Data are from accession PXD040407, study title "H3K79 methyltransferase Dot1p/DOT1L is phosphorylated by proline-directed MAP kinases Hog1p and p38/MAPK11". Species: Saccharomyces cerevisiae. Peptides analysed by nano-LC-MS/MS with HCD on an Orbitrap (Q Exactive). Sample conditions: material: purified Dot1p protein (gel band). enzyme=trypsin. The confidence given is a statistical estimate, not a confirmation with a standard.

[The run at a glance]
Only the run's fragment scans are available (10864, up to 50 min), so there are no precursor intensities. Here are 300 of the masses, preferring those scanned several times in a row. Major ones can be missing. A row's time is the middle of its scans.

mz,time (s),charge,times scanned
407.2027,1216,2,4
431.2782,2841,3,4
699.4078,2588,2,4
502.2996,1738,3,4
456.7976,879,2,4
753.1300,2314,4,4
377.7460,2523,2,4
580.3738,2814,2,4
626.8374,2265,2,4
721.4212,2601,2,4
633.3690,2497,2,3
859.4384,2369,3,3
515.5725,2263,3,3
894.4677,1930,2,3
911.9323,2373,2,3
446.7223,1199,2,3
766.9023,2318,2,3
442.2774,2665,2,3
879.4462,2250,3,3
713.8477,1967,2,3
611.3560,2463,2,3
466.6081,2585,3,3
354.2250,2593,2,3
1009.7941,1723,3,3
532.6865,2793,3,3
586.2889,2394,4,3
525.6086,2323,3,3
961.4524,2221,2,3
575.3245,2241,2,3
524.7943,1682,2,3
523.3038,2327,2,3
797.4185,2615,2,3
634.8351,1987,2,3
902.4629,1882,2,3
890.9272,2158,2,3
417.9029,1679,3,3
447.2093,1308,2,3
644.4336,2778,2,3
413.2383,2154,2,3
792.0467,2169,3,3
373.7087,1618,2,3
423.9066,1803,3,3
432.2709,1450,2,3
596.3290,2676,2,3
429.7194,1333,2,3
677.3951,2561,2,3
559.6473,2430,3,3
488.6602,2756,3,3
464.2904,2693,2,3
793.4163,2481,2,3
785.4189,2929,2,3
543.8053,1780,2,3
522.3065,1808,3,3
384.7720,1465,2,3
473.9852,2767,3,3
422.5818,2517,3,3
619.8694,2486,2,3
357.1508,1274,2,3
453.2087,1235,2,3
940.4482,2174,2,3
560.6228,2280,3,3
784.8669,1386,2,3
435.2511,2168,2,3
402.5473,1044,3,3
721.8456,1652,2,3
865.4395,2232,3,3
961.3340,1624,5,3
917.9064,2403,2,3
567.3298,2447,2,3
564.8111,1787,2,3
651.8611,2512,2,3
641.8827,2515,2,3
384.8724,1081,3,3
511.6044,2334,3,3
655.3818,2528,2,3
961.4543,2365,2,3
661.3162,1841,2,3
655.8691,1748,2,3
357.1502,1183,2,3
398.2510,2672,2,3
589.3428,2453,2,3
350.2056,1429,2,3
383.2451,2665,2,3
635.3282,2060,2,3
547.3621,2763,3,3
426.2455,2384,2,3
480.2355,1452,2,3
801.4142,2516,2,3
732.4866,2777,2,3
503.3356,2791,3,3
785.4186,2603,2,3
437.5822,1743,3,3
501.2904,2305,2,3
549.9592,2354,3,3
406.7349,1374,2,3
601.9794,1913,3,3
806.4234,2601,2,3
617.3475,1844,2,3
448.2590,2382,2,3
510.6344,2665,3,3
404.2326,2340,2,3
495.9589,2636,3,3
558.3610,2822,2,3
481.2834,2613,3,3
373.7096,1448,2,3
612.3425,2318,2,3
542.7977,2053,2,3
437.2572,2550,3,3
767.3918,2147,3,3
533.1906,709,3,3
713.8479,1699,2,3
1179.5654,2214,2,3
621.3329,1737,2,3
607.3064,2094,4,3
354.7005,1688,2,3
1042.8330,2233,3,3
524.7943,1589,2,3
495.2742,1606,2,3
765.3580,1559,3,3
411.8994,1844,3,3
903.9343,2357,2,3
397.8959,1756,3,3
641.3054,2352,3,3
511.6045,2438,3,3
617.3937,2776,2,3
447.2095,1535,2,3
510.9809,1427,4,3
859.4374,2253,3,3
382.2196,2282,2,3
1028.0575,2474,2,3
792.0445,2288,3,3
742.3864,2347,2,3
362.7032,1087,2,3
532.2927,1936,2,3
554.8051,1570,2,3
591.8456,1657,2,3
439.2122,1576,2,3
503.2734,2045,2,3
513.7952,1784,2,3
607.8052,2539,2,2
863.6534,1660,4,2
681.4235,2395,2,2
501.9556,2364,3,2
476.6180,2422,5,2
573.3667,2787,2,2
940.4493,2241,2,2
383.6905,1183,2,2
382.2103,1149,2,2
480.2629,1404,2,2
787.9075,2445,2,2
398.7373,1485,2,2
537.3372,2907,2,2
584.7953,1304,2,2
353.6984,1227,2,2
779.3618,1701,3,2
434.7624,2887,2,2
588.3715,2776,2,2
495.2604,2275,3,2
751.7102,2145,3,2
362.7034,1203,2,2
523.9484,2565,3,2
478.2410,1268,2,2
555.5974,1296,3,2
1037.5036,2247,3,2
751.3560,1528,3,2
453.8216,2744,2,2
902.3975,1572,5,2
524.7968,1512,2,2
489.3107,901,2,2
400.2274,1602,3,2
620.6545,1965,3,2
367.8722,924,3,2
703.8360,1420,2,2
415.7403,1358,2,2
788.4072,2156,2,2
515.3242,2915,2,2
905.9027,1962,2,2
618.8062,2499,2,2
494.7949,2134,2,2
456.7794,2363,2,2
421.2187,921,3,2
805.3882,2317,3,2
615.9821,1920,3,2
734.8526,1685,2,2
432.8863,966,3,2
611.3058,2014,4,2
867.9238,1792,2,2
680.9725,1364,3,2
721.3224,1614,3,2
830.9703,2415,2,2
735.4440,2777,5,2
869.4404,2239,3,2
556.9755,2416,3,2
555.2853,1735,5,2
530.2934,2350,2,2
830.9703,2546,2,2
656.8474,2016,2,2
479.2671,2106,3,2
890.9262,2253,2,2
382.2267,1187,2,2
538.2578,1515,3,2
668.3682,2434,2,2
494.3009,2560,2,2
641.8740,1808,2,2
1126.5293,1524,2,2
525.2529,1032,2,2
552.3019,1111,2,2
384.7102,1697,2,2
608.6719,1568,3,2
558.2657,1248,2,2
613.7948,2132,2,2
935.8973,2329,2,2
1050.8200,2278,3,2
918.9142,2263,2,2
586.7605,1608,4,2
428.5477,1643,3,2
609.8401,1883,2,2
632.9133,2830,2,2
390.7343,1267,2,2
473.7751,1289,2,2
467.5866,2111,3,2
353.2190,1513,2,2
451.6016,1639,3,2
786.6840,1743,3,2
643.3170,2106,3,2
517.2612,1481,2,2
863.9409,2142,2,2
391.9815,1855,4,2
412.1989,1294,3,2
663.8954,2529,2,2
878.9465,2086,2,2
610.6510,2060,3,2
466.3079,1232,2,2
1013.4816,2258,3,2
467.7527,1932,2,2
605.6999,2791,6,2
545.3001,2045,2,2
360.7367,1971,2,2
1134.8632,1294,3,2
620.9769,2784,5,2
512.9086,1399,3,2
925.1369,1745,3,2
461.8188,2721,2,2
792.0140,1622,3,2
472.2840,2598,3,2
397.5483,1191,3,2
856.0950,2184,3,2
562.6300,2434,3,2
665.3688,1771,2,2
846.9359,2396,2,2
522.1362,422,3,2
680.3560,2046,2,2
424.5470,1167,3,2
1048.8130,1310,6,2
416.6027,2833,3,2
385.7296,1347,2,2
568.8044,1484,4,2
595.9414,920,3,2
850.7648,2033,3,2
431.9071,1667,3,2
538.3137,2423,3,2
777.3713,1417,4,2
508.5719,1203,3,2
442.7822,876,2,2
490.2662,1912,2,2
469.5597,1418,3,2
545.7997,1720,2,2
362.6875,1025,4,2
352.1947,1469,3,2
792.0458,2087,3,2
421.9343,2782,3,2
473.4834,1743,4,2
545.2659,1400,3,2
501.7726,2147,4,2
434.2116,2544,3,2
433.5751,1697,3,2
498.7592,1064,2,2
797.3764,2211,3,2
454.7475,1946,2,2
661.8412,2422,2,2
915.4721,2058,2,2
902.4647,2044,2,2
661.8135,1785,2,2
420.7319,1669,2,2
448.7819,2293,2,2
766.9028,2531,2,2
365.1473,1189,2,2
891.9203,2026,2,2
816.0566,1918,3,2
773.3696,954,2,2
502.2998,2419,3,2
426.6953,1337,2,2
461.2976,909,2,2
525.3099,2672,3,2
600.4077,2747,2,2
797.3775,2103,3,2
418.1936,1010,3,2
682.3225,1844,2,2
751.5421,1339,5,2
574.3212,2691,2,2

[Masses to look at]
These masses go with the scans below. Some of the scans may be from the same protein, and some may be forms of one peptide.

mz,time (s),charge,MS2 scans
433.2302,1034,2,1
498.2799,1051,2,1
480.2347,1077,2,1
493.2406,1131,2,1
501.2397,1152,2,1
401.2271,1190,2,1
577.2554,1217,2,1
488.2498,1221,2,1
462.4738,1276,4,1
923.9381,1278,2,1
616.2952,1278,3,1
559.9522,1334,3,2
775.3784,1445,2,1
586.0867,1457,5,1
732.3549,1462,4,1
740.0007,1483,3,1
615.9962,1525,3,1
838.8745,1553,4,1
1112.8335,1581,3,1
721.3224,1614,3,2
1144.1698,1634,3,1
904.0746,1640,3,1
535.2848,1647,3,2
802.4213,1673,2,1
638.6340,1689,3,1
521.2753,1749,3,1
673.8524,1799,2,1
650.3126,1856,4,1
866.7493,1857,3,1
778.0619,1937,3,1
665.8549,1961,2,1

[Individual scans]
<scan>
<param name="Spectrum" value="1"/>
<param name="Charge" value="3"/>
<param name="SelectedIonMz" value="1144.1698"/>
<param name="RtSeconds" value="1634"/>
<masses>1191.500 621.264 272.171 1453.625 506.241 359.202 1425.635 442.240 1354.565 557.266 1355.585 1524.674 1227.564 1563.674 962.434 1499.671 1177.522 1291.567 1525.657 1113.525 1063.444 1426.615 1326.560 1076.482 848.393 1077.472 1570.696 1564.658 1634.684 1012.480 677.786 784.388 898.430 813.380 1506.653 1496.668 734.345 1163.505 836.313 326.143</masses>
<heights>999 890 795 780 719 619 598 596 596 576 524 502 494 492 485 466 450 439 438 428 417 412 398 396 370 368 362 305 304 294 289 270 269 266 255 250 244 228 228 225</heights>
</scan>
Possible sequences: {"YNDN(deam)GRDNLQYVAGSQAGSQNTNNNIDM(ox)SPR": "65%", "YN(deam)DNGRDNLQYVAGSQAGSQNTNNNIDM(ox)SPR": "25%"}
The doubt is over which residue is modified.
Fragment ions (first sequence): 1191.500 is b10 | 621.264 is y5 | 272.171 is y2 | 1453.625 is b12 | 506.241 is y4 | 359.202 is y3 | 1425.635 is a12 | 442.240 is y4-CH4SO | 1354.565 is b11 | 557.266 is y5-CH4SO | 1524.674 is b13 | 1227.564 is y11-CH4SO | 1563.674 is y14 | 962.434 is y8 | 1499.671 is y14-CH4SO | 1177.522 is y10 | 1291.567 is y11 | 1113.525 is y10-CH4SO | 1063.444 is b9 | 1326.560 is a11 | 1076.482 is y9 | 848.393 is y7 | 1564.658 is b14-NH3 | 1012.480 is y9-CH4SO | 677.786 is b11++ | 784.388 is y7-CH4SO | 898.430 is y8-CH4SO | 1506.653 is y13 | 1496.668 is a13 | 734.345 is y6 | 1163.505 is a10 | 836.313 is b7

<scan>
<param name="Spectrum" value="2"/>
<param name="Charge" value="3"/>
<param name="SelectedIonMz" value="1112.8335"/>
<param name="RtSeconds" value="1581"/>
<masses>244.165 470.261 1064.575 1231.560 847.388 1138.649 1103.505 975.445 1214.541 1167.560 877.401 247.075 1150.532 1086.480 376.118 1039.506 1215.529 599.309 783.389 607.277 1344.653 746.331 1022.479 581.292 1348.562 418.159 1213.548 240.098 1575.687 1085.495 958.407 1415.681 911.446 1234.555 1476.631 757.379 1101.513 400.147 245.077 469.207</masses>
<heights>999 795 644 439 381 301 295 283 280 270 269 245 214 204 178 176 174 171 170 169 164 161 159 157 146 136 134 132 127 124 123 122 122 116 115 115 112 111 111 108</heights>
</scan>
Possible sequences: {"MDESEQTGLKNDQVSGSDAIQQQTM(ox)EPEPK": "99%"}
Fragment ions: 244.165 is y2 | 470.261 is y4 | 1231.560 is y10 | 847.388 is y7 | 1103.505 is y9 | 975.445 is y8 | 1214.541 is y10-NH3 | 1167.560 is y10-CH4SO | 247.075 is b2 | 1086.480 is y9-NH3 | 376.118 is b3 | 1039.506 is y9-CH4SO | 1215.529 is b11-H2O | 599.309 is y5 | 783.389 is y7-CH4SO | 607.277 is y10-H2O++ | 1344.653 is y11 | 746.331 is y6 | 581.292 is y5-H2O | 1348.562 is b12 | 1213.548 is y10-H2O | 1575.687 is b14 | 1085.495 is y9-H2O | 958.407 is y8-NH3 | 1415.681 is y12 | 911.446 is y8-CH4SO | 1476.631 is b13 | 245.077 is int. DE

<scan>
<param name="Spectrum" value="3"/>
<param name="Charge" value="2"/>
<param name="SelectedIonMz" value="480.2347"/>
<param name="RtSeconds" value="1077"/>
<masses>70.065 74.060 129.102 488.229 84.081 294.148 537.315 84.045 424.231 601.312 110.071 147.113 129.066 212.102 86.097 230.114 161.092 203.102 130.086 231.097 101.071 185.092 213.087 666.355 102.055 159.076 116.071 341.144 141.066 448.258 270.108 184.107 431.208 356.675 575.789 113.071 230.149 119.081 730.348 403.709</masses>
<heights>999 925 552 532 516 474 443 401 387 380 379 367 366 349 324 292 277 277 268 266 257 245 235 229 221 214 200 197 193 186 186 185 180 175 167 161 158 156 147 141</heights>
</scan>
Possible sequences: {"AGTELGHM(ox)K": "99%"}
Fragment ions: 74.060 is imm T | 129.102 is y1-H2O | 488.229 is y4 | 84.081 is imm K-NH3 | 294.148 is y2 | 537.315 is y5-CH4SO | 84.045 is imm E-H2O | 424.231 is y4-CH4SO | 601.312 is y5 | 110.071 is imm H | 147.113 is y1 | 129.066 is b2 | 212.102 is b3-H2O | 86.097 is imm L/I | 230.114 is b3 | 130.086 is y1-NH3 | 101.071 is a2 | 666.355 is y6-CH4SO | 102.055 is imm E | 341.144 is b4-H2O | 431.208 is y3 | 356.675 is y6-H2O++ | 230.149 is y2-CH4SO | 730.348 is y6

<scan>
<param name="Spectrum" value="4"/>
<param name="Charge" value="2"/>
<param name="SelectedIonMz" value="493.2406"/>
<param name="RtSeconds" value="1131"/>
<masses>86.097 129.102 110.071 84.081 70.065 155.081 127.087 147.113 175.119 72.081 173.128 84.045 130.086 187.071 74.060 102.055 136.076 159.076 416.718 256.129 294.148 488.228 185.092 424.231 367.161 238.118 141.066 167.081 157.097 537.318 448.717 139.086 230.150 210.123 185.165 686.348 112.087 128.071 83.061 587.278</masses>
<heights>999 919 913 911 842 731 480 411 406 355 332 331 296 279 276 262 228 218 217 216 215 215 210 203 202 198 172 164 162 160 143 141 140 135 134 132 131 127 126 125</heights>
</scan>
Relative to scan 3, this peptide measures about 26.01 Da heavier. Shared peaks include scan 3's y1, y2 and y4. Shifted by that mass: scan 3's b2 to 155.081, b3 to 256.129.
Possible sequences: {"(+26)-AGTELGHM(ox)K": "85%"}
Fragment ions: 86.097 is imm L/I | 129.102 is y1-H2O | 110.071 is imm H | 84.081 is imm K-NH3 | 70.065 is a1 | 155.081 is b2 | 127.087 is a2 | 147.113 is y1 | 84.045 is imm E-H2O | 130.086 is y1-NH3 | 74.060 is imm T | 102.055 is imm E | 159.076 is int. GT | 256.129 is b3 | 294.148 is y2 | 488.228 is y4 | 424.231 is y4-CH4SO | 367.161 is b4-H2O | 238.118 is b3-H2O | 141.066 is int. GT-H2O | 230.150 is y2-CH4SO

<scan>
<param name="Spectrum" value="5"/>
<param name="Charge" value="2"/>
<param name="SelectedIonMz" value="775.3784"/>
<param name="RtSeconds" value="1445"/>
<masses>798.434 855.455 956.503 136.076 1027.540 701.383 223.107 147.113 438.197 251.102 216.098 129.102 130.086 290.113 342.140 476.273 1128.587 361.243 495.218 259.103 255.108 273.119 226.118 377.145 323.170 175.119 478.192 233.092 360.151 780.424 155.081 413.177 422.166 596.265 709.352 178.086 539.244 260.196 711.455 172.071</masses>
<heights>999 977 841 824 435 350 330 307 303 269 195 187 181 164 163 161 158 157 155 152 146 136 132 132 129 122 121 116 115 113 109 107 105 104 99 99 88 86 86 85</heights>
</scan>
Possible sequences: {"YSGNTATGPPQDTIK": "99%"}
Fragment ions: 798.434 is y7 | 855.455 is y8 | 956.503 is y9 | 136.076 is imm Y | 1027.540 is y10 | 701.383 is y6 | 223.107 is a2 | 147.113 is y1 | 438.197 is int. PPQD | 251.102 is b2 | 216.098 is int. NT | 129.102 is y1-H2O | 130.086 is y1-NH3 | 290.113 is b3-H2O | 476.273 is y4 | 1128.587 is y11 | 361.243 is y3 | 259.103 is int. SGN | 255.108 is int. GNT-H2O | 273.119 is int. GNT | 226.118 is int. PQ | 323.170 is int. PPQ | 233.092 is b2-H2O | 360.151 is int. SGNT | 780.424 is y7-H2O | 155.081 is int. GP | 422.166 is b4 | 539.244 is int. PPQDT | 260.196 is y2 | 172.071 is int. GN

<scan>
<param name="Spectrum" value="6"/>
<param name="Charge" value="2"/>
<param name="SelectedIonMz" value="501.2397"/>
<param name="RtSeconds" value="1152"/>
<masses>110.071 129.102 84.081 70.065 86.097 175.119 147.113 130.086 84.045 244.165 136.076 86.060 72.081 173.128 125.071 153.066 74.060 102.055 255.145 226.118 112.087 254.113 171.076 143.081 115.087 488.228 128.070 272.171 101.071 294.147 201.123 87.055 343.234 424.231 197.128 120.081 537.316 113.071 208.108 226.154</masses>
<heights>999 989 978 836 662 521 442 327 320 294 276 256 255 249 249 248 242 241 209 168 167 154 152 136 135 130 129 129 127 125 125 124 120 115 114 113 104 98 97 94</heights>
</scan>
Compared with scan 3, the neutral mass is about 42.01 Da heavier. Recurring here: that scan's y1, y2 and y4. Moved by the same mass: that scan's b2 to 171.076.
Possible sequences: {"(ac)-AGTELGHM(ox)K": "80%"}
Fragment ions: 110.071 is imm H | 129.102 is y1-H2O | 84.081 is imm K-NH3 | 86.097 is imm L/I | 147.113 is y1 | 130.086 is y1-NH3 | 84.045 is imm E-H2O | 86.060 is a1 | 153.066 is b2-H2O | 74.060 is imm T | 102.055 is imm E | 254.113 is b3-H2O | 171.076 is b2 | 143.081 is a2 | 488.228 is y4 | 294.147 is y2 | 424.231 is y4-CH4SO | 537.316 is y5-CH4SO

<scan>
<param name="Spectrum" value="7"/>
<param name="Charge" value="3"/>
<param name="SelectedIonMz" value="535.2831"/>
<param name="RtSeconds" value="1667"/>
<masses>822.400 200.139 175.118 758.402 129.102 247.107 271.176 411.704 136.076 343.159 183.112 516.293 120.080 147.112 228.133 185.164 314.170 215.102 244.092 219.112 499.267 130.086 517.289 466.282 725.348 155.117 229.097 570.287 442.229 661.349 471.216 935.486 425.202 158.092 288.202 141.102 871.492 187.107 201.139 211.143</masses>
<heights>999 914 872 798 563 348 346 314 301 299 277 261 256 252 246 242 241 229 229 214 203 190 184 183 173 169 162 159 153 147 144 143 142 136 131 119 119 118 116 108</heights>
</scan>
Possible sequences: {"NLQDVVIPSSM(ox)KEK": "99%"}
Fragment ions: 822.400 is y7 | 200.139 is a2 | 758.402 is y7-CH4SO | 129.102 is y1-H2O | 411.704 is y7++ | 343.159 is int. QDV | 147.112 is y1 | 228.133 is b2 | 314.170 is int. DVV | 130.086 is y1-NH3 | 725.348 is y6 | 570.287 is b5 | 442.229 is int. QDVV | 661.349 is y6-CH4SO | 471.216 is b4 | 935.486 is y8 | 871.492 is y8-CH4SO

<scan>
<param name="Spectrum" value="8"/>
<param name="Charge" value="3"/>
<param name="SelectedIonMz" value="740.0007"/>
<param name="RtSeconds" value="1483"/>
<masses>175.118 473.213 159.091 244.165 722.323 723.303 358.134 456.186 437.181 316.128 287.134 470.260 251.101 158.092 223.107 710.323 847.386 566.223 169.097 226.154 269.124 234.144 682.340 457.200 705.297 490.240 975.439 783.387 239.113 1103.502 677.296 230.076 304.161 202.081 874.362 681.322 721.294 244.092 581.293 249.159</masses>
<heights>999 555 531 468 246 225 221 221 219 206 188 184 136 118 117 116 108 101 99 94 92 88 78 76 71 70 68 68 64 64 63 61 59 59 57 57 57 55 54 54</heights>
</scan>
Against scan 2, this peptide measures about 1118.50 Da lighter. The peaks in common include scan 2's y2, y4, y7, y8 and y9. Moved by the same mass: that scan's b13 to 358.134 (b3 here), b14 to 457.200 (b4 here).
Possible sequences: {"NDQVSGSDAIQQQTM(ox)EPEPK": "90%"}
Fragment ions: 244.165 is y2 | 358.134 is b3 | 470.260 is y4 | 847.386 is y7 | 226.154 is y2-H2O | 682.340 is y6-CH4SO | 457.200 is b4 | 975.439 is y8 | 783.387 is y7-CH4SO | 1103.502 is y9 | 230.076 is b2 | 202.081 is a2 | 874.362 is b9 | 581.293 is y5-H2O

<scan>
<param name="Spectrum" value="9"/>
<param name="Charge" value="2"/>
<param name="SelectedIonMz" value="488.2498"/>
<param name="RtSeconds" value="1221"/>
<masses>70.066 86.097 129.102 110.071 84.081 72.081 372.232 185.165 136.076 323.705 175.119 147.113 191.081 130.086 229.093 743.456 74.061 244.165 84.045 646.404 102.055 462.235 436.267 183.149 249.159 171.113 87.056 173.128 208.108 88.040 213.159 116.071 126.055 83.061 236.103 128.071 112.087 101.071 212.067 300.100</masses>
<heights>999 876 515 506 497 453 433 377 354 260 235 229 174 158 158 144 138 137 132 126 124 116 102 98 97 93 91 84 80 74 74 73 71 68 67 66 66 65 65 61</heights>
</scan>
Possible sequences: {"NNVVSPAM(ox)K": "90%"}
Fragment ions: 70.066 is imm P | 129.102 is y1-H2O | 84.081 is imm K-NH3 | 72.081 is imm V | 147.113 is y1 | 130.086 is y1-NH3 | 229.093 is b2 | 462.235 is y4 | 87.056 is a1 | 212.067 is b2-NH3

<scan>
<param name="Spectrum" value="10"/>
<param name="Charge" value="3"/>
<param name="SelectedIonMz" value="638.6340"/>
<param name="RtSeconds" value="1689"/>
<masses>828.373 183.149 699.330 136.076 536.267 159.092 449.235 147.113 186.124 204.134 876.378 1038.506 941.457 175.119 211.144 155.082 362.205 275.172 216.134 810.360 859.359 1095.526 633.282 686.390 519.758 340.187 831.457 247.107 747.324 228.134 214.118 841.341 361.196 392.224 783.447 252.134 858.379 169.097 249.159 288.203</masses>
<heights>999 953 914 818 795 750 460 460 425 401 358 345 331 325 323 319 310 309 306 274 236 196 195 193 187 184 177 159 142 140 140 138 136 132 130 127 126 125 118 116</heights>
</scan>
Possible sequences: {"SKTDSNWGPIEYSSSAGK": "99%"}
Fragment ions: 828.373 is y8 | 183.149 is int. PI-CO | 699.330 is y7 | 136.076 is imm Y | 536.267 is y6 | 449.235 is y5 | 147.113 is y1 | 186.124 is y2-H2O | 204.134 is y2 | 876.378 is b8 | 1038.506 is y10 | 941.457 is y9 | 211.144 is int. PI | 155.082 is int. GP | 362.205 is y4 | 275.172 is y3 | 216.134 is b2 | 810.360 is y8-H2O | 859.359 is b8-NH3 | 1095.526 is y11 | 633.282 is b6 | 519.758 is y10++ | 340.187 is int. PIE | 858.379 is b8-H2O

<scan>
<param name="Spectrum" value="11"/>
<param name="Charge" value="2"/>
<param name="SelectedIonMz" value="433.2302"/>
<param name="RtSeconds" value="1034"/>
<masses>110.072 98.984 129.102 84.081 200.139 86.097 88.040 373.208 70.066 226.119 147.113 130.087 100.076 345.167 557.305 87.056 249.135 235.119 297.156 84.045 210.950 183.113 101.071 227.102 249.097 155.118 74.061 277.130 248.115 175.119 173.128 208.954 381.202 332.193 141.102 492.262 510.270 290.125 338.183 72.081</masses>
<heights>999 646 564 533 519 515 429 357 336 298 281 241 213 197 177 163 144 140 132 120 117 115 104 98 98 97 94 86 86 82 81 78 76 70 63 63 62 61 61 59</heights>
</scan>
Possible sequences: {"NIQHPEK": "95%"}
Fragment ions: 110.072 is imm H | 129.102 is y1-H2O | 84.081 is imm K-NH3 | 200.139 is a2 | 86.097 is imm L/I | 373.208 is y3 | 70.066 is imm P | 147.113 is y1 | 130.087 is y1-NH3 | 87.056 is a1 | 235.119 is int. HP | 84.045 is imm E-H2O | 101.071 is imm Q | 227.102 is int. PE | 492.262 is y4-H2O | 510.270 is y4 | 338.183 is b3-H2O

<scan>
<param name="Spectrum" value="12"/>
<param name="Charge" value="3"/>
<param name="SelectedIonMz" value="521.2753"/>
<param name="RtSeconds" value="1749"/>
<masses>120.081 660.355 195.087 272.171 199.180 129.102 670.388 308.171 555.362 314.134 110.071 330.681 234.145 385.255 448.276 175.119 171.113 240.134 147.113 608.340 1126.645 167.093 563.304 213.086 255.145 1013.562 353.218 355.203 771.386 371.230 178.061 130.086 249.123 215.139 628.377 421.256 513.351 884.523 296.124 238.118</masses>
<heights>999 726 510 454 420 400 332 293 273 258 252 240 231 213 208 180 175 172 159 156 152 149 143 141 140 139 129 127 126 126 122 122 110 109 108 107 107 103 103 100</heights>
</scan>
Possible sequences: {"EKIPGTFEPDTLSK": "90%"}
Fragment ions: 120.081 is imm F | 660.355 is y6 | 129.102 is y1-H2O | 314.134 is int. PDT | 330.681 is y6++ | 234.145 is y2 | 448.276 is y4 | 240.134 is b2-H2O | 147.113 is y1 | 608.340 is b6-H2O | 563.304 is y5 | 353.218 is b3-H2O | 771.386 is y7-H2O | 371.230 is b3 | 130.086 is y1-NH3 | 296.124 is int. PDT-H2O

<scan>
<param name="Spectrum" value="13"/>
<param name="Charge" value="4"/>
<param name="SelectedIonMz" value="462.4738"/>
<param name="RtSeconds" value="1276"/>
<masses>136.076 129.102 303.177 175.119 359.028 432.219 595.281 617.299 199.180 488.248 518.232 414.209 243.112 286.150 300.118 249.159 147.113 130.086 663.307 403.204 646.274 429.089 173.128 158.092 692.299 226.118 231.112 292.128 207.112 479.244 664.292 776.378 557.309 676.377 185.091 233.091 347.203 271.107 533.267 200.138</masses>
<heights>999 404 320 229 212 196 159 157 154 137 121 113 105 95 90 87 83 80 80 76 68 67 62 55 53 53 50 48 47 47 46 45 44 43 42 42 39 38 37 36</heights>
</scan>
Possible sequences: {"KAYQGKPSDYNYEQR": "99%"}
Fragment ions: 136.076 is imm Y | 303.177 is y2 | 175.119 is y1 | 432.219 is y3 | 595.281 is y4 | 488.248 is b9++ | 414.209 is y3-H2O | 286.150 is y2-NH3 | 300.118 is int. PSD | 158.092 is y1-NH3 | 692.299 is y5-NH3 | 292.128 is int. YQ | 479.244 is b9-H2O++ | 676.377 is b6 | 185.091 is int. PS | 200.138 is b2

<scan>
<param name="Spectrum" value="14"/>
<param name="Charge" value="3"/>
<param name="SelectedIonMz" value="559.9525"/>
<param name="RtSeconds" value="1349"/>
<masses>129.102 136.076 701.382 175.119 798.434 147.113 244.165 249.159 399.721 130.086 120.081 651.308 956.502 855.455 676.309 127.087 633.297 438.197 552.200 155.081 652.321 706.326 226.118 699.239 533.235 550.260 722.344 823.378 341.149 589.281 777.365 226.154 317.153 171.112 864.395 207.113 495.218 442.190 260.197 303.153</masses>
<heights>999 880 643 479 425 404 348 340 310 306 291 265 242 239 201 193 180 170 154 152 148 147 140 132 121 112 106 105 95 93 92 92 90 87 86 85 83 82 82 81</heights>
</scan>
Against scan 5, this peptide measures about 128.09 Da heavier. The peaks in common include that scan's y1, y2, y6, y7, y8 and y9. Moved by the same mass: scan 5's b4 to 550.260 (b5 here).
Possible sequences: {"KYSGNTATGPPQDTIK": "99%"}
Fragment ions: 129.102 is y1-H2O | 136.076 is imm Y | 701.382 is y6 | 798.434 is y7 | 147.113 is y1 | 399.721 is y7++ | 130.086 is y1-NH3 | 651.308 is b6 | 956.502 is y9 | 855.455 is y8 | 127.087 is int. GP-CO | 633.297 is b6-H2O | 438.197 is int. PPQD | 155.081 is int. GP | 226.118 is int. PQ | 533.235 is b5-NH3 | 550.260 is b5 | 722.344 is b7 | 317.153 is b6-H2O++ | 442.190 is int. PQDT | 260.197 is y2

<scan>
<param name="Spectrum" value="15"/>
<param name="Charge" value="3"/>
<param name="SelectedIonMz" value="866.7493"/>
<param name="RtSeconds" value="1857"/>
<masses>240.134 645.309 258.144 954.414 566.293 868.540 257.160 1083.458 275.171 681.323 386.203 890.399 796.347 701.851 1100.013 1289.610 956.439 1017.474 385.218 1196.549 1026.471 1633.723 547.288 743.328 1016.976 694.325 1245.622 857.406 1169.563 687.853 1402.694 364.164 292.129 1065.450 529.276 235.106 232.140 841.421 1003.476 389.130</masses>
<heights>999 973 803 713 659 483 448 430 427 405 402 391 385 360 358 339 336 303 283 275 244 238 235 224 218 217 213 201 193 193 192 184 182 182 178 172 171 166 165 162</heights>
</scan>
Possible sequences: {"AAEKFNIERDDILESADDYQQK": "90%"}
Fragment ions: 645.309 is b11++ | 258.144 is y2-NH3 | 954.414 is y8 | 566.293 is y4 | 257.160 is y2-H2O | 1083.458 is y9 | 275.171 is y2 | 681.323 is y5 | 386.203 is y3-NH3 | 796.347 is y6 | 701.851 is b12++ | 1100.013 is y18++ | 1289.610 is b11 | 1017.474 is y17-H2O++ | 385.218 is y3-H2O | 1196.549 is y10 | 1026.471 is y17++ | 547.288 is b5 | 1016.976 is b18++ | 1402.694 is b12 | 292.129 is int. YQ | 1065.450 is y9-H2O | 529.276 is b5-H2O | 389.130 is int. SADD

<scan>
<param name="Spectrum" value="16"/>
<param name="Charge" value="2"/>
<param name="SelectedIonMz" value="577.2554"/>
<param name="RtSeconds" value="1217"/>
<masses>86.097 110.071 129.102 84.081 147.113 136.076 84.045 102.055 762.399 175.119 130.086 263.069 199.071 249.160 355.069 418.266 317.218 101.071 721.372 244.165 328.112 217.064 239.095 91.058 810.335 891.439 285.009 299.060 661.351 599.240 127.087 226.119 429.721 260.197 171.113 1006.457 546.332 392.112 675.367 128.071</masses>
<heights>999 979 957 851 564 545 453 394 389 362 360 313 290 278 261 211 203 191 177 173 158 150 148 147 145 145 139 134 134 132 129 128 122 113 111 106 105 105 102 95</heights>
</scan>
Possible sequences: {"M(ox)DESEQTGLK": "99%"}
Fragment ions: 86.097 is imm L/I | 129.102 is y1-H2O | 84.081 is imm K-NH3 | 147.113 is y1 | 84.045 is imm E-H2O | 102.055 is imm E | 762.399 is y7 | 130.086 is y1-NH3 | 263.069 is b2 | 199.071 is b2-CH4SO | 418.266 is y4 | 317.218 is y3 | 101.071 is imm Q | 328.112 is b3-CH4SO | 891.439 is y8 | 260.197 is y2 | 392.112 is b3 | 675.367 is y6

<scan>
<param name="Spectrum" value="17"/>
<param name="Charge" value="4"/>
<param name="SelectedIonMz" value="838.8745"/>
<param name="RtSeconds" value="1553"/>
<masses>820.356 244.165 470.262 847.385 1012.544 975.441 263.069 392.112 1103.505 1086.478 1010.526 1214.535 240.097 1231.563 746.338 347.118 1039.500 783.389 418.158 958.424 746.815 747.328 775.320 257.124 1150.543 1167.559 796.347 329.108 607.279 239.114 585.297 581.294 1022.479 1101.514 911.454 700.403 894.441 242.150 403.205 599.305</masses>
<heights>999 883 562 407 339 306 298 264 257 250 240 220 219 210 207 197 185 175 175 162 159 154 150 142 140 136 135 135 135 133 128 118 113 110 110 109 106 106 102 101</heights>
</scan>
Against scan 2, the neutral mass is about 15.99 Da heavier. The peaks in common include that scan's y2, y4, y5, y6, y7, y8, y9 and y10. Shifted by that mass: that scan's b2 to 263.069, b3 to 392.112.
Possible sequences: {"M(ox)DESEQTGLKNDQVSGSDAIQQQTM(ox)EPEPK": "90%"}
Fragment ions: 244.165 is y2 | 470.262 is y4 | 847.385 is y7 | 975.441 is y8 | 263.069 is b2 | 392.112 is b3 | 1103.505 is y9 | 1086.478 is y9-NH3 | 1214.535 is y10-NH3 | 1231.563 is y10 | 746.338 is y6 | 347.118 is int. SGSD | 1039.500 is y9-CH4SO | 783.389 is y7-CH4SO | 958.424 is y8-NH3 | 746.815 is b13++ | 257.124 is int. QQ | 1167.559 is y10-CH4SO | 796.347 is b14++ | 607.279 is y10-H2O++ | 581.294 is y5-H2O | 242.150 is int. IQ | 599.305 is y5

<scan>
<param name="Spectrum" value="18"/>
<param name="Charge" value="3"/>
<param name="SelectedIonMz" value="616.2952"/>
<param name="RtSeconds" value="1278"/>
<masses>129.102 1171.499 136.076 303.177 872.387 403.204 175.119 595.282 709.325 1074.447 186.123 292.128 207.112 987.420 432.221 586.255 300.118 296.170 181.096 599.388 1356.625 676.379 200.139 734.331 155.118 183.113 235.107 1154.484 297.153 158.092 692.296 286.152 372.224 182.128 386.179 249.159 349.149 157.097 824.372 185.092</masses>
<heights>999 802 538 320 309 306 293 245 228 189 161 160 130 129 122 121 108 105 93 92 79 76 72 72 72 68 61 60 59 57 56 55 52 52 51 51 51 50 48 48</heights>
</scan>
Same neutral mass as scan 13, at another charge and at about the same time. The peaks in common include that scan's b2, b6, y1, y2, y3 and y4.
Possible sequences: {"KAYQGKPSDYNYEQR": "99%"}
Fragment ions: 1171.499 is y9 | 136.076 is imm Y | 303.177 is y2 | 872.387 is y6 | 175.119 is y1 | 595.282 is y4 | 709.325 is y5 | 1074.447 is y8 | 186.123 is int. GK | 292.128 is int. YQ | 207.112 is int. AY-CO | 987.420 is y7 | 432.221 is y3 | 586.255 is y9++ | 300.118 is int. PSD | 1356.625 is y11 | 676.379 is b6 | 200.139 is b2 | 734.331 is y12-NH3++ | 183.113 is b2-NH3 | 235.107 is int. AY | 158.092 is y1-NH3 | 692.296 is y5-NH3 | 286.152 is y2-NH3 | 182.128 is b2-H2O | 349.149 is int. YQG | 157.097 is int. PS-CO | 824.372 is y13++ | 185.092 is int. PS

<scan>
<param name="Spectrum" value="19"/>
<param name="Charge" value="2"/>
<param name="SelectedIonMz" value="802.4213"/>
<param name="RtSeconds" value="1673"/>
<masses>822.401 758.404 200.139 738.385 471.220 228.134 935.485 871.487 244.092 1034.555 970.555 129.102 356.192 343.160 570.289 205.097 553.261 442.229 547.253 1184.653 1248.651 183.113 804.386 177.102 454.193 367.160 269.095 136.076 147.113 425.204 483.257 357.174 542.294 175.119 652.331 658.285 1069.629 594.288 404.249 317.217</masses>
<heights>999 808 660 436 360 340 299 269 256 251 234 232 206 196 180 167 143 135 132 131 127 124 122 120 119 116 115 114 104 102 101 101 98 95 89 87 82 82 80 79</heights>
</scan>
The same neutral mass as scan 7, at another charge and at about the same time. Recurring here: scan 7's b2, b4, b5, y1, y7 and y8.
Possible sequences: {"NLQDVVIPSSM(ox)KEK": "99%"}
Fragment ions: 822.401 is y7 | 758.404 is y7-CH4SO | 200.139 is a2 | 471.220 is b4 | 228.134 is b2 | 935.485 is y8 | 871.487 is y8-CH4SO | 244.092 is int. QD | 1034.555 is y9 | 970.555 is y9-CH4SO | 129.102 is y1-H2O | 356.192 is b3 | 343.160 is int. QDV | 570.289 is b5 | 553.261 is b5-NH3 | 442.229 is int. QDVV | 547.253 is int. PSSM(ox)K | 1184.653 is y11-CH4SO | 1248.651 is y11 | 804.386 is y7-H2O | 454.193 is b4-NH3 | 147.113 is y1 | 357.174 is int. LQD | 542.294 is a5 | 652.331 is b6-NH3 | 1069.629 is y10-CH4SO | 404.249 is y3

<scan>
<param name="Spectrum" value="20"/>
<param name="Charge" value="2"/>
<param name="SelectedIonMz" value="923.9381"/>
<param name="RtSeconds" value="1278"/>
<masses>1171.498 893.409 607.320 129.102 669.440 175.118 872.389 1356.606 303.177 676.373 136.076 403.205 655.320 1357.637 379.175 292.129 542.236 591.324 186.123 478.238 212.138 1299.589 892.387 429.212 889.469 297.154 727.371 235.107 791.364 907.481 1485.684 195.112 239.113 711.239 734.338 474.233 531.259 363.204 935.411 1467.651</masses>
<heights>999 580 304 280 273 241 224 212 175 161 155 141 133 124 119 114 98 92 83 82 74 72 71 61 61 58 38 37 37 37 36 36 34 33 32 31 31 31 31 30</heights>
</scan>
The same neutral mass as scan 18, in a different charge state and at about the same time. The peaks in common include scan 18's b6, y1, y2, y6, y9 and y11.
Possible sequences: {"KAYQGKPSDYNYEQR": "99%"}
Fragment ions: 1171.498 is y9 | 175.118 is y1 | 872.389 is y6 | 1356.606 is y11 | 303.177 is y2 | 676.373 is b6 | 136.076 is imm Y | 292.129 is int. YQ | 186.123 is int. GK | 1299.589 is y10 | 235.107 is int. AY | 734.338 is y12-NH3++ | 474.233 is b4-NH3 | 531.259 is b5-NH3 | 363.204 is b3 | 1467.651 is y12-NH3

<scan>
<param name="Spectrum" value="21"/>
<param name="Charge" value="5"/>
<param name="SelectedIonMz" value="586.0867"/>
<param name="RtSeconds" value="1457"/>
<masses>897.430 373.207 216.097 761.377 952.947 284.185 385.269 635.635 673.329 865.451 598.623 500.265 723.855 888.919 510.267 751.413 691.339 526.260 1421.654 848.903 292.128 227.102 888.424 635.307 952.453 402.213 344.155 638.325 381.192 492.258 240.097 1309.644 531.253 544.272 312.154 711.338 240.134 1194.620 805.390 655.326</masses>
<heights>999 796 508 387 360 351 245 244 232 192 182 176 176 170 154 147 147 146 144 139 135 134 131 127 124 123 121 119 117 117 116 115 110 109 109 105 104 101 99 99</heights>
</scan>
Possible sequences: {"AAVGTSGFVSQQPSYHDSNKNIQHPEK": "99%"}
Fragment ions: 897.430 is y15++ | 373.207 is y3 | 216.097 is int. SQ | 952.947 is y16-NH3++ | 673.329 is b8-H2O | 865.451 is y7 | 598.623 is y15+++ | 723.855 is y12++ | 888.919 is y15-NH3++ | 510.267 is y4 | 751.413 is y6 | 691.339 is b8 | 526.260 is b7-H2O | 848.903 is y14++ | 292.128 is int. SGF | 227.102 is int. PE | 888.424 is y15-H2O++ | 952.453 is y26+++ | 344.155 is int. SQQ | 638.325 is y5 | 492.258 is y4-H2O | 1309.644 is y11 | 544.272 is b7 | 1194.620 is y10 | 805.390 is y13++ | 655.326 is y11++

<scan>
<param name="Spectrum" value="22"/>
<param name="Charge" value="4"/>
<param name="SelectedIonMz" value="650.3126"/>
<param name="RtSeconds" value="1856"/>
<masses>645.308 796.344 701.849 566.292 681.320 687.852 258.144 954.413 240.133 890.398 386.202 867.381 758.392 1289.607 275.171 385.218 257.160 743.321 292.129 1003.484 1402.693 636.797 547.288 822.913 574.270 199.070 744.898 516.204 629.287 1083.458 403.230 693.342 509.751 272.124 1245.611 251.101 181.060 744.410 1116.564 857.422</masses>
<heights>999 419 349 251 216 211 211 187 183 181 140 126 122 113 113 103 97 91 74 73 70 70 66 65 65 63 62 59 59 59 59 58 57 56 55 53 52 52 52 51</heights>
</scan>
Same neutral mass as scan 15, at another charge and at about the same time. Recurring here: that scan's b12, b12++, y2, y4, y5, y6, y8 and y9.
Possible sequences: {"AAEKFNIERDDILESADDYQQK": "99%"}
Fragment ions: 645.308 is b11++ | 796.344 is y6 | 701.849 is b12++ | 566.292 is y4 | 681.320 is y5 | 258.144 is y2-NH3 | 954.413 is y8 | 386.202 is y3-NH3 | 867.381 is y7 | 758.392 is b13++ | 1289.607 is b11 | 275.171 is y2 | 385.218 is y3-H2O | 257.160 is y2-H2O | 292.129 is int. YQ | 1402.693 is b12 | 636.797 is b11-NH3++ | 547.288 is b5 | 822.913 is b14++ | 516.204 is int. ERDD | 1083.458 is y9 | 403.230 is y3 | 693.342 is b12-NH3++ | 272.124 is b3 | 857.422 is b15-H2O++

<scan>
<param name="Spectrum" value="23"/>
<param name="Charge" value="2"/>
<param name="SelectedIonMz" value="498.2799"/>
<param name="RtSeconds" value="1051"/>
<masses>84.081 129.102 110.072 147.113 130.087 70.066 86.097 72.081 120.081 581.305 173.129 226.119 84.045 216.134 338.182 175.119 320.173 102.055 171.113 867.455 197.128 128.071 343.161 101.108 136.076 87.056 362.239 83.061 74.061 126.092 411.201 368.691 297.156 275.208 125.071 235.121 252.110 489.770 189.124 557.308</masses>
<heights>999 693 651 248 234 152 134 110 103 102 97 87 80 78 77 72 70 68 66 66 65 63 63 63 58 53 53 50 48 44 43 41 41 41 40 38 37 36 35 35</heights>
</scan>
Possible sequences: {"KNDLYSKK": "99%"}
Fragment ions: 84.081 is imm K-NH3 | 129.102 is y1-H2O | 147.113 is y1 | 130.087 is y1-NH3 | 86.097 is imm L/I | 226.119 is b2-NH3 | 867.455 is y7 | 343.161 is int. NDL | 101.108 is a1 | 136.076 is imm Y | 87.056 is imm N | 362.239 is y3 | 368.691 is y6-NH3++ | 275.208 is y2 | 489.770 is parent-NH3++

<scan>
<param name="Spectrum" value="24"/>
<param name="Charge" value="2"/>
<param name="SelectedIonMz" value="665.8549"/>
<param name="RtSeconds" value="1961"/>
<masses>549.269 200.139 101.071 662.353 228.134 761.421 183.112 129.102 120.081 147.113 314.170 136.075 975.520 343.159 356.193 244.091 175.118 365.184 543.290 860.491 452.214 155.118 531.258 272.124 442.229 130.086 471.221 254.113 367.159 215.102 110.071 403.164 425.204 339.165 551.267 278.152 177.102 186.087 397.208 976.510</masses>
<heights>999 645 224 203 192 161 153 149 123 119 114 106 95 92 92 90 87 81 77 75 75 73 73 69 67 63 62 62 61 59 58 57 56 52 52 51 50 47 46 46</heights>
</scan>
Against scan 7, the neutral mass is about 273.13 Da lighter. Recurring here: that scan's b2, b4 and y1. Shifted by that mass: scan 7's y6 to 452.214 (y4 here), y7 to 549.269 (y5 here), y8 to 662.353 (y6 here).
Possible sequences: {"NLQDVVIPSSMK": "99%"}
Fragment ions: 549.269 is y5 | 200.139 is a2 | 101.071 is imm Q | 662.353 is y6 | 228.134 is b2 | 761.421 is y7 | 129.102 is y1-H2O | 147.113 is y1 | 314.170 is int. DVV | 975.520 is y9 | 343.159 is int. QDV | 356.193 is b3 | 244.091 is int. QD | 365.184 is y3 | 543.290 is y10-H2O++ | 860.491 is y8 | 452.214 is y4 | 531.258 is y5-H2O | 272.124 is int. PSS | 442.229 is int. QDVV | 130.086 is y1-NH3 | 471.221 is b4 | 254.113 is int. PSS-H2O | 215.102 is int. DV | 403.164 is int. PSSM | 339.165 is b3-NH3 | 278.152 is y2

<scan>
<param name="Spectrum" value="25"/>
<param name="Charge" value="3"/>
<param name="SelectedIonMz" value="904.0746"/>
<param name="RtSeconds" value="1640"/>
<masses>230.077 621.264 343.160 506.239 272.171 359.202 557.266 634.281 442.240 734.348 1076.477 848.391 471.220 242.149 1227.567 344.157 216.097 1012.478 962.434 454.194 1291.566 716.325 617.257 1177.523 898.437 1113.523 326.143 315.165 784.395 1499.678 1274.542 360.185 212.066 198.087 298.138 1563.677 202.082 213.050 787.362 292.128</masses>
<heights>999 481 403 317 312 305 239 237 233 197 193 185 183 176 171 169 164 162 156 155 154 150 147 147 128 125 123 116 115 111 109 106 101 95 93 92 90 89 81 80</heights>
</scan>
Possible sequences: {"DNLQYVAGSQAGSQNTNNNIDM(ox)SPR": "99%"}
Fragment ions: 230.077 is b2 | 621.264 is y5 | 343.160 is b3 | 506.239 is y4 | 272.171 is y2 | 359.202 is y3 | 557.266 is y5-CH4SO | 634.281 is b5 | 442.240 is y4-CH4SO | 734.348 is y6 | 1076.477 is y9 | 848.391 is y7 | 471.220 is b4 | 242.149 is int. LQ | 1227.567 is y11-CH4SO | 344.157 is int. QNT | 216.097 is int. SQ | 1012.478 is y9-CH4SO | 962.434 is y8 | 454.194 is b4-NH3 | 716.325 is b6-NH3 | 617.257 is b5-NH3 | 1177.523 is y10 | 898.437 is y8-CH4SO | 1113.523 is y10-CH4SO | 326.143 is int. QNT-H2O | 315.165 is a3 | 784.395 is y7-CH4SO | 1499.678 is y14-CH4SO | 212.066 is b2-H2O | 198.087 is int. SQ-H2O | 1563.677 is y14 | 202.082 is a2 | 213.050 is b2-NH3 | 787.362 is b7-NH3 | 292.128 is int. QY

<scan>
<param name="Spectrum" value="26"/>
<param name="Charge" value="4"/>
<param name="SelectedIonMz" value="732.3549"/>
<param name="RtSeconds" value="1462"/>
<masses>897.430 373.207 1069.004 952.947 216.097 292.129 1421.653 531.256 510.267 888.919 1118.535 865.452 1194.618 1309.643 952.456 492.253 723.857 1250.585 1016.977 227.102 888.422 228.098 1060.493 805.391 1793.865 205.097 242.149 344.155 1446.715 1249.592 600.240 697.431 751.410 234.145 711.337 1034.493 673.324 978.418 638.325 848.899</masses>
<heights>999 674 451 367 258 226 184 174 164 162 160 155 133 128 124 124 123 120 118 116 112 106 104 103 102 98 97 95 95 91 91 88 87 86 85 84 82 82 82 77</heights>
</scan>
Same neutral mass as scan 21, at another charge and at about the same time. The peaks in common include scan 21's y7, y10, y11, y12++, y13++, y14++, y15++ and y26+++.
Possible sequences: {"AAVGTSGFVSQQPSYHDSNKNIQHPEK": "99%"}
Fragment ions: 897.430 is y15++ | 373.207 is y3 | 1069.004 is y18++ | 952.947 is y16-NH3++ | 216.097 is int. SQ | 292.129 is int. SGF | 510.267 is y4 | 888.919 is y15-NH3++ | 1118.535 is y19++ | 865.452 is y7 | 1194.618 is y10 | 1309.643 is y11 | 952.456 is y26+++ | 492.253 is y4-H2O | 723.857 is y12++ | 1016.977 is y17-NH3++ | 227.102 is int. PE | 888.422 is y15-H2O++ | 1060.493 is y18-NH3++ | 805.391 is y13++ | 1793.865 is y15 | 205.097 is int. GF | 242.149 is b3 | 344.155 is int. SQQ | 1446.715 is y12 | 600.240 is int. PSYHD | 751.410 is y6 | 673.324 is b8-H2O | 638.325 is y5 | 848.899 is y14++

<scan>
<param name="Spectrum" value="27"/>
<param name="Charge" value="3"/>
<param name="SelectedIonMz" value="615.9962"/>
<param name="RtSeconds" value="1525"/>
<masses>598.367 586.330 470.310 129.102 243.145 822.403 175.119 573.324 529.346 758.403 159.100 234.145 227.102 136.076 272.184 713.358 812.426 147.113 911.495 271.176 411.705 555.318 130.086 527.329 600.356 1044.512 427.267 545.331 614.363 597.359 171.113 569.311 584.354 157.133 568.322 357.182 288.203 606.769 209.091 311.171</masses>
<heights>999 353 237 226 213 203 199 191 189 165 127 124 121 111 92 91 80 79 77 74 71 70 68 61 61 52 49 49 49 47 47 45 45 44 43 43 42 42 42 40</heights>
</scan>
Relative to scan 19, this peptide measures about 242.14 Da heavier. Recurring here: that scan's y1 and y7. Shifted by that mass: scan 19's b4 to 713.358 (b6 here), b5 to 812.426 (b7 here).
Possible sequences: {"NKNLQDVVIPSSM(ox)KEK": "90%"}
Fragment ions: 129.102 is y1-H2O | 243.145 is b2 | 822.403 is y7 | 758.403 is y7-CH4SO | 713.358 is b6 | 812.426 is b7 | 147.113 is y1 | 911.495 is b8 | 411.705 is y7++ | 130.086 is y1-NH3

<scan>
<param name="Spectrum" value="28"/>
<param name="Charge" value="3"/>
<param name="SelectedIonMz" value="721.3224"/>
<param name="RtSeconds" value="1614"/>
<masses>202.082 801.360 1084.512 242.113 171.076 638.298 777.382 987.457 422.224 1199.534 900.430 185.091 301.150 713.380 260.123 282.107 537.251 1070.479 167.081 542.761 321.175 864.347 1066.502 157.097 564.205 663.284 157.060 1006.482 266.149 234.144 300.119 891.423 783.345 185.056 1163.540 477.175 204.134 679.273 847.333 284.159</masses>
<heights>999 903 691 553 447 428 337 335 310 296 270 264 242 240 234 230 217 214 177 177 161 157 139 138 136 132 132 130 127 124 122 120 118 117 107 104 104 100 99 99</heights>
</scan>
Possible sequences: {"SNVSSGM(ox)NAVDPSVYTDTSSK": "99%"}
Fragment ions: 202.082 is b2 | 801.360 is y7 | 1084.512 is y10 | 638.298 is y6 | 987.457 is y9 | 422.224 is y4 | 1199.534 is y11 | 900.430 is y8 | 185.091 is int. PS | 301.150 is b3 | 260.123 is y5-H2O++ | 282.107 is int. DPS-H2O | 537.251 is y5 | 167.081 is int. PS-H2O | 542.761 is y10++ | 321.175 is y3 | 864.347 is b9 | 1066.502 is y10-H2O | 157.097 is int. PS-CO | 266.149 is int. PSV-H2O | 234.144 is y2 | 300.119 is int. DPS | 783.345 is y7-H2O | 185.056 is b2-NH3 | 679.273 is b7 | 284.159 is int. PSV

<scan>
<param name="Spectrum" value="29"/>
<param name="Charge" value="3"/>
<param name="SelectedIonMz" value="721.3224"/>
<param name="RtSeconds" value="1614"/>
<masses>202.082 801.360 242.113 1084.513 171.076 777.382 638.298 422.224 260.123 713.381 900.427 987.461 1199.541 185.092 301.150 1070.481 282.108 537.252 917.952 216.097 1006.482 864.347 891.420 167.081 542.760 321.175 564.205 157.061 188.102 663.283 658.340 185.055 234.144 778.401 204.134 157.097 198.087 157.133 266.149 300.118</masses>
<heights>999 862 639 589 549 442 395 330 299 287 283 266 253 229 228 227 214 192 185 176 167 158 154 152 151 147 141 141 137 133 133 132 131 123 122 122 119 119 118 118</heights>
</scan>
The same precursor as scan 28 and at about the same time. Recurring here: scan 28's y5, y6, y7, y8, y9, y10, y10++ and y11.
Possible sequences: {"SNVSSGM(ox)NAVDPSVYTDTSSK": "99%"}
Fragment ions: 202.082 is b2 | 801.360 is y7 | 1084.513 is y10 | 638.298 is y6 | 422.224 is y4 | 260.123 is y5-H2O++ | 900.427 is y8 | 987.461 is y9 | 1199.541 is y11 | 185.092 is int. PS | 301.150 is b3 | 282.108 is int. DPS-H2O | 537.252 is y5 | 864.347 is b9 | 167.081 is int. PS-H2O | 542.760 is y10++ | 321.175 is y3 | 185.055 is b2-NH3 | 234.144 is y2 | 157.097 is int. PS-CO | 300.118 is int. DPS

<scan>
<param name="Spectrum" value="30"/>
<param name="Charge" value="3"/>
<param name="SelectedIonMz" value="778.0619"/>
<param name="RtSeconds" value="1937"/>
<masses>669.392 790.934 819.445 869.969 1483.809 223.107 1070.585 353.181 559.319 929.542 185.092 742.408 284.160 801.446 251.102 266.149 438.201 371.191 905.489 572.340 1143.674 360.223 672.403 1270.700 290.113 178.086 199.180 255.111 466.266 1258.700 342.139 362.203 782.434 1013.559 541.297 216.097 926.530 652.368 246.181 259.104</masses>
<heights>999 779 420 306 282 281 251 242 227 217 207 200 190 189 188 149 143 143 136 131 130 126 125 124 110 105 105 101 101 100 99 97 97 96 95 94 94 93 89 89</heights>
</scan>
Against scan 5, the neutral mass is about 782.42 Da heavier. Recurring here: scan 5's b2. Moved by the same mass: that scan's y1 to 929.542 (y8 here), y3 to 1143.674 (y10 here), y4 to 1258.700 (y11 here), y6 to 1483.809 (y13 here).
Possible sequences: {"YSGNTATGPPQDTIKEIAQNVK": "99%"}
Fragment ions: 790.934 is y14++ | 819.445 is y15++ | 869.969 is y16++ | 1483.809 is y13 | 223.107 is a2 | 353.181 is int. TGPP | 559.319 is y5 | 929.542 is y8 | 742.408 is y13++ | 801.446 is y7 | 251.102 is b2 | 438.201 is int. PPQD | 905.489 is y17++ | 572.340 is y10++ | 1143.674 is y10 | 360.223 is y3 | 672.403 is y6 | 290.113 is b3-H2O | 1258.700 is y11 | 216.097 is int. NT | 246.181 is y2 | 259.104 is int. SGN
Likely interfering peptide: SPVSLGSGSLPPINTK/2 at m/z 777.43, with 185.092 is b2 | 284.160 is b3 | 362.203 is y3 | 371.191 is b4 | 541.297 is b6 | 669.392 is y6 | 926.530 is y9 | 1013.559 is y10 | 1070.585 is y11 | 1270.700 is y13

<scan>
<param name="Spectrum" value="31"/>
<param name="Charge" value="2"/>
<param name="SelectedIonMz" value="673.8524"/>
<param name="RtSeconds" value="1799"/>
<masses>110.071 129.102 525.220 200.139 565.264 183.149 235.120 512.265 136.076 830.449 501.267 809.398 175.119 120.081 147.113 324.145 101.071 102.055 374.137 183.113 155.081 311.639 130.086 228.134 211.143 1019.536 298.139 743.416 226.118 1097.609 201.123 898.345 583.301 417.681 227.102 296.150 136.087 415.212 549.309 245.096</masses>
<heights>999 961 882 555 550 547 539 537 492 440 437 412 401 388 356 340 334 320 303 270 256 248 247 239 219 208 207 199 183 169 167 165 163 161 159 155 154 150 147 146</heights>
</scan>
Relative to scan 24, this peptide measures about 15.99 Da heavier. Shared peaks include scan 24's b2 and y1. Moved by the same mass: scan 24's y5 to 565.264.
Possible sequences: {"NLQDVVIPSSM(ox)K": "90%"}
Fragment ions: 129.102 is y1-H2O | 200.139 is a2 | 565.264 is y5 | 501.267 is y5-CH4SO | 147.113 is y1 | 101.071 is imm Q | 130.086 is y1-NH3 | 228.134 is b2
Likely interfering peptide: HWSNPM(ox)EVPLPEAPHMK/3 at m/z 672.65, with 324.145 is b2 | 415.212 is y3 | 512.265 is y4 | 525.220 is b4 | 583.301 is y5 | 809.398 is y7 | 1019.536 is y9

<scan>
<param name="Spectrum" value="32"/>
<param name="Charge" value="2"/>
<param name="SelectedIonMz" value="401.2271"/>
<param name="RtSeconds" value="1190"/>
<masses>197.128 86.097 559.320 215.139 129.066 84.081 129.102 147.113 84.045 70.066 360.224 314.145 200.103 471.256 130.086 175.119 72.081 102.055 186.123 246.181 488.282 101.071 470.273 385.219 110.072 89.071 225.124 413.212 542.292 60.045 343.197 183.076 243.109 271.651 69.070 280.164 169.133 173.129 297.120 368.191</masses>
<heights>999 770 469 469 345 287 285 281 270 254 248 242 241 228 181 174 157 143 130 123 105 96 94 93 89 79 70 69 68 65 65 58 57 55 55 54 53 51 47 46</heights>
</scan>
Relative to scan 30, the neutral mass is about 1530.72 Da lighter. The peaks in common include that scan's y2, y3 and y5.
Possible sequences: {"EIAQNVK": "95%"}
Fragment ions: 86.097 is imm L/I | 559.320 is y5 | 215.139 is a2 | 84.081 is imm K-NH3 | 129.102 is y1-H2O | 147.113 is y1 | 84.045 is imm E-H2O | 360.224 is y3 | 314.145 is int. AQN | 200.103 is int. AQ | 471.256 is y4-NH3 | 130.086 is y1-NH3 | 72.081 is imm V | 102.055 is a1 | 246.181 is y2 | 488.282 is y4 | 101.071 is imm Q | 470.273 is y4-H2O | 225.124 is b2-H2O | 413.212 is int. AQNV | 542.292 is y5-NH3 | 343.197 is y3-NH3 | 243.109 is int. QN | 271.651 is y5-NH3++ | 280.164 is y5++

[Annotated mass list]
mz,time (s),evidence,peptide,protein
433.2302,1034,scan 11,NIQHPEK,HBT1
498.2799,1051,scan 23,KNDLYSKK,HBT1
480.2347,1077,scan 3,AGTELGHM(ox)K,HBT1
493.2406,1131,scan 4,(+26)-AGTELGHM(ox)K,HBT1
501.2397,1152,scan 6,(ac)-AGTELGHM(ox)K (uncertain),"HBT1, if the peptide is right"
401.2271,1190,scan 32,EIAQNVK,HBT1
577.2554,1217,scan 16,M(ox)DESEQTGLK,HBT1
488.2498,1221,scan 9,NNVVSPAM(ox)K,HBT1
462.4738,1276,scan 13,KAYQGKPSDYNYEQR,HBT1
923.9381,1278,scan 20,KAYQGKPSDYNYEQR,HBT1
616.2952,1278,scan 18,KAYQGKPSDYNYEQR,HBT1
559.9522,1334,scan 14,KYSGNTATGPPQDTIK,HBT1
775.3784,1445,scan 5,YSGNTATGPPQDTIK,HBT1
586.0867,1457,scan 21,AAVGTSGFVSQQPSYHDSNKNIQHPEK,HBT1
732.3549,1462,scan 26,AAVGTSGFVSQQPSYHDSNKNIQHPEK,HBT1
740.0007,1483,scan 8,NDQVSGSDAIQQQTM(ox)EPEPK,HBT1
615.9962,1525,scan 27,NKNLQDVVIPSSM(ox)KEK,HBT1
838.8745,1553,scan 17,M(ox)DESEQTGLKNDQVSGSDAIQQQTM(ox)EPEPK,HBT1
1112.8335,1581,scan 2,MDESEQTGLKNDQVSGSDAIQQQTM(ox)EPEPK,HBT1
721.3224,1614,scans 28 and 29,SNVSSGM(ox)NAVDPSVYTDTSSK,HBT1
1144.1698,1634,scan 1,YNDN(deam)GRDNLQYVAGSQAGSQNTNNNIDM(ox)SPR (site uncertain),HBT1
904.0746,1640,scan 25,DNLQYVAGSQAGSQNTNNNIDM(ox)SPR,HBT1
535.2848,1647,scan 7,NLQDVVIPSSM(ox)KEK,HBT1
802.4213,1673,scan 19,NLQDVVIPSSM(ox)KEK,HBT1
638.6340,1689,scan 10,SKTDSNWGPIEYSSSAGK,HBT1
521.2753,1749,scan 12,EKIPGTFEPDTLSK,HBT1
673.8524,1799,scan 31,NLQDVVIPSSM(ox)K,HBT1
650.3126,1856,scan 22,AAEKFNIERDDILESADDYQQK,HBT1
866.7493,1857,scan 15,AAEKFNIERDDILESADDYQQK,HBT1
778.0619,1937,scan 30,YSGNTATGPPQDTIKEIAQNVK,HBT1
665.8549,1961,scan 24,NLQDVVIPSSMK,HBT1

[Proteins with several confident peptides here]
- Scans 1, 2, 3, 4, 5, 7, 8, 9, 10, 11, 12, 13, 14, 15, 16, 17, 18, 19, 20, 21, 22, 23, 24, 25, 26, 27, 28, 29, 30, 31 and 32: 22 peptides of Protein HBT1 (HBT1, Q07653). These scans cover residues 335-355, 361-440, 452-473, 477-510, 524-563, 579-587 and 625-660 of its 1046 residues. Scan 6 may belong here too.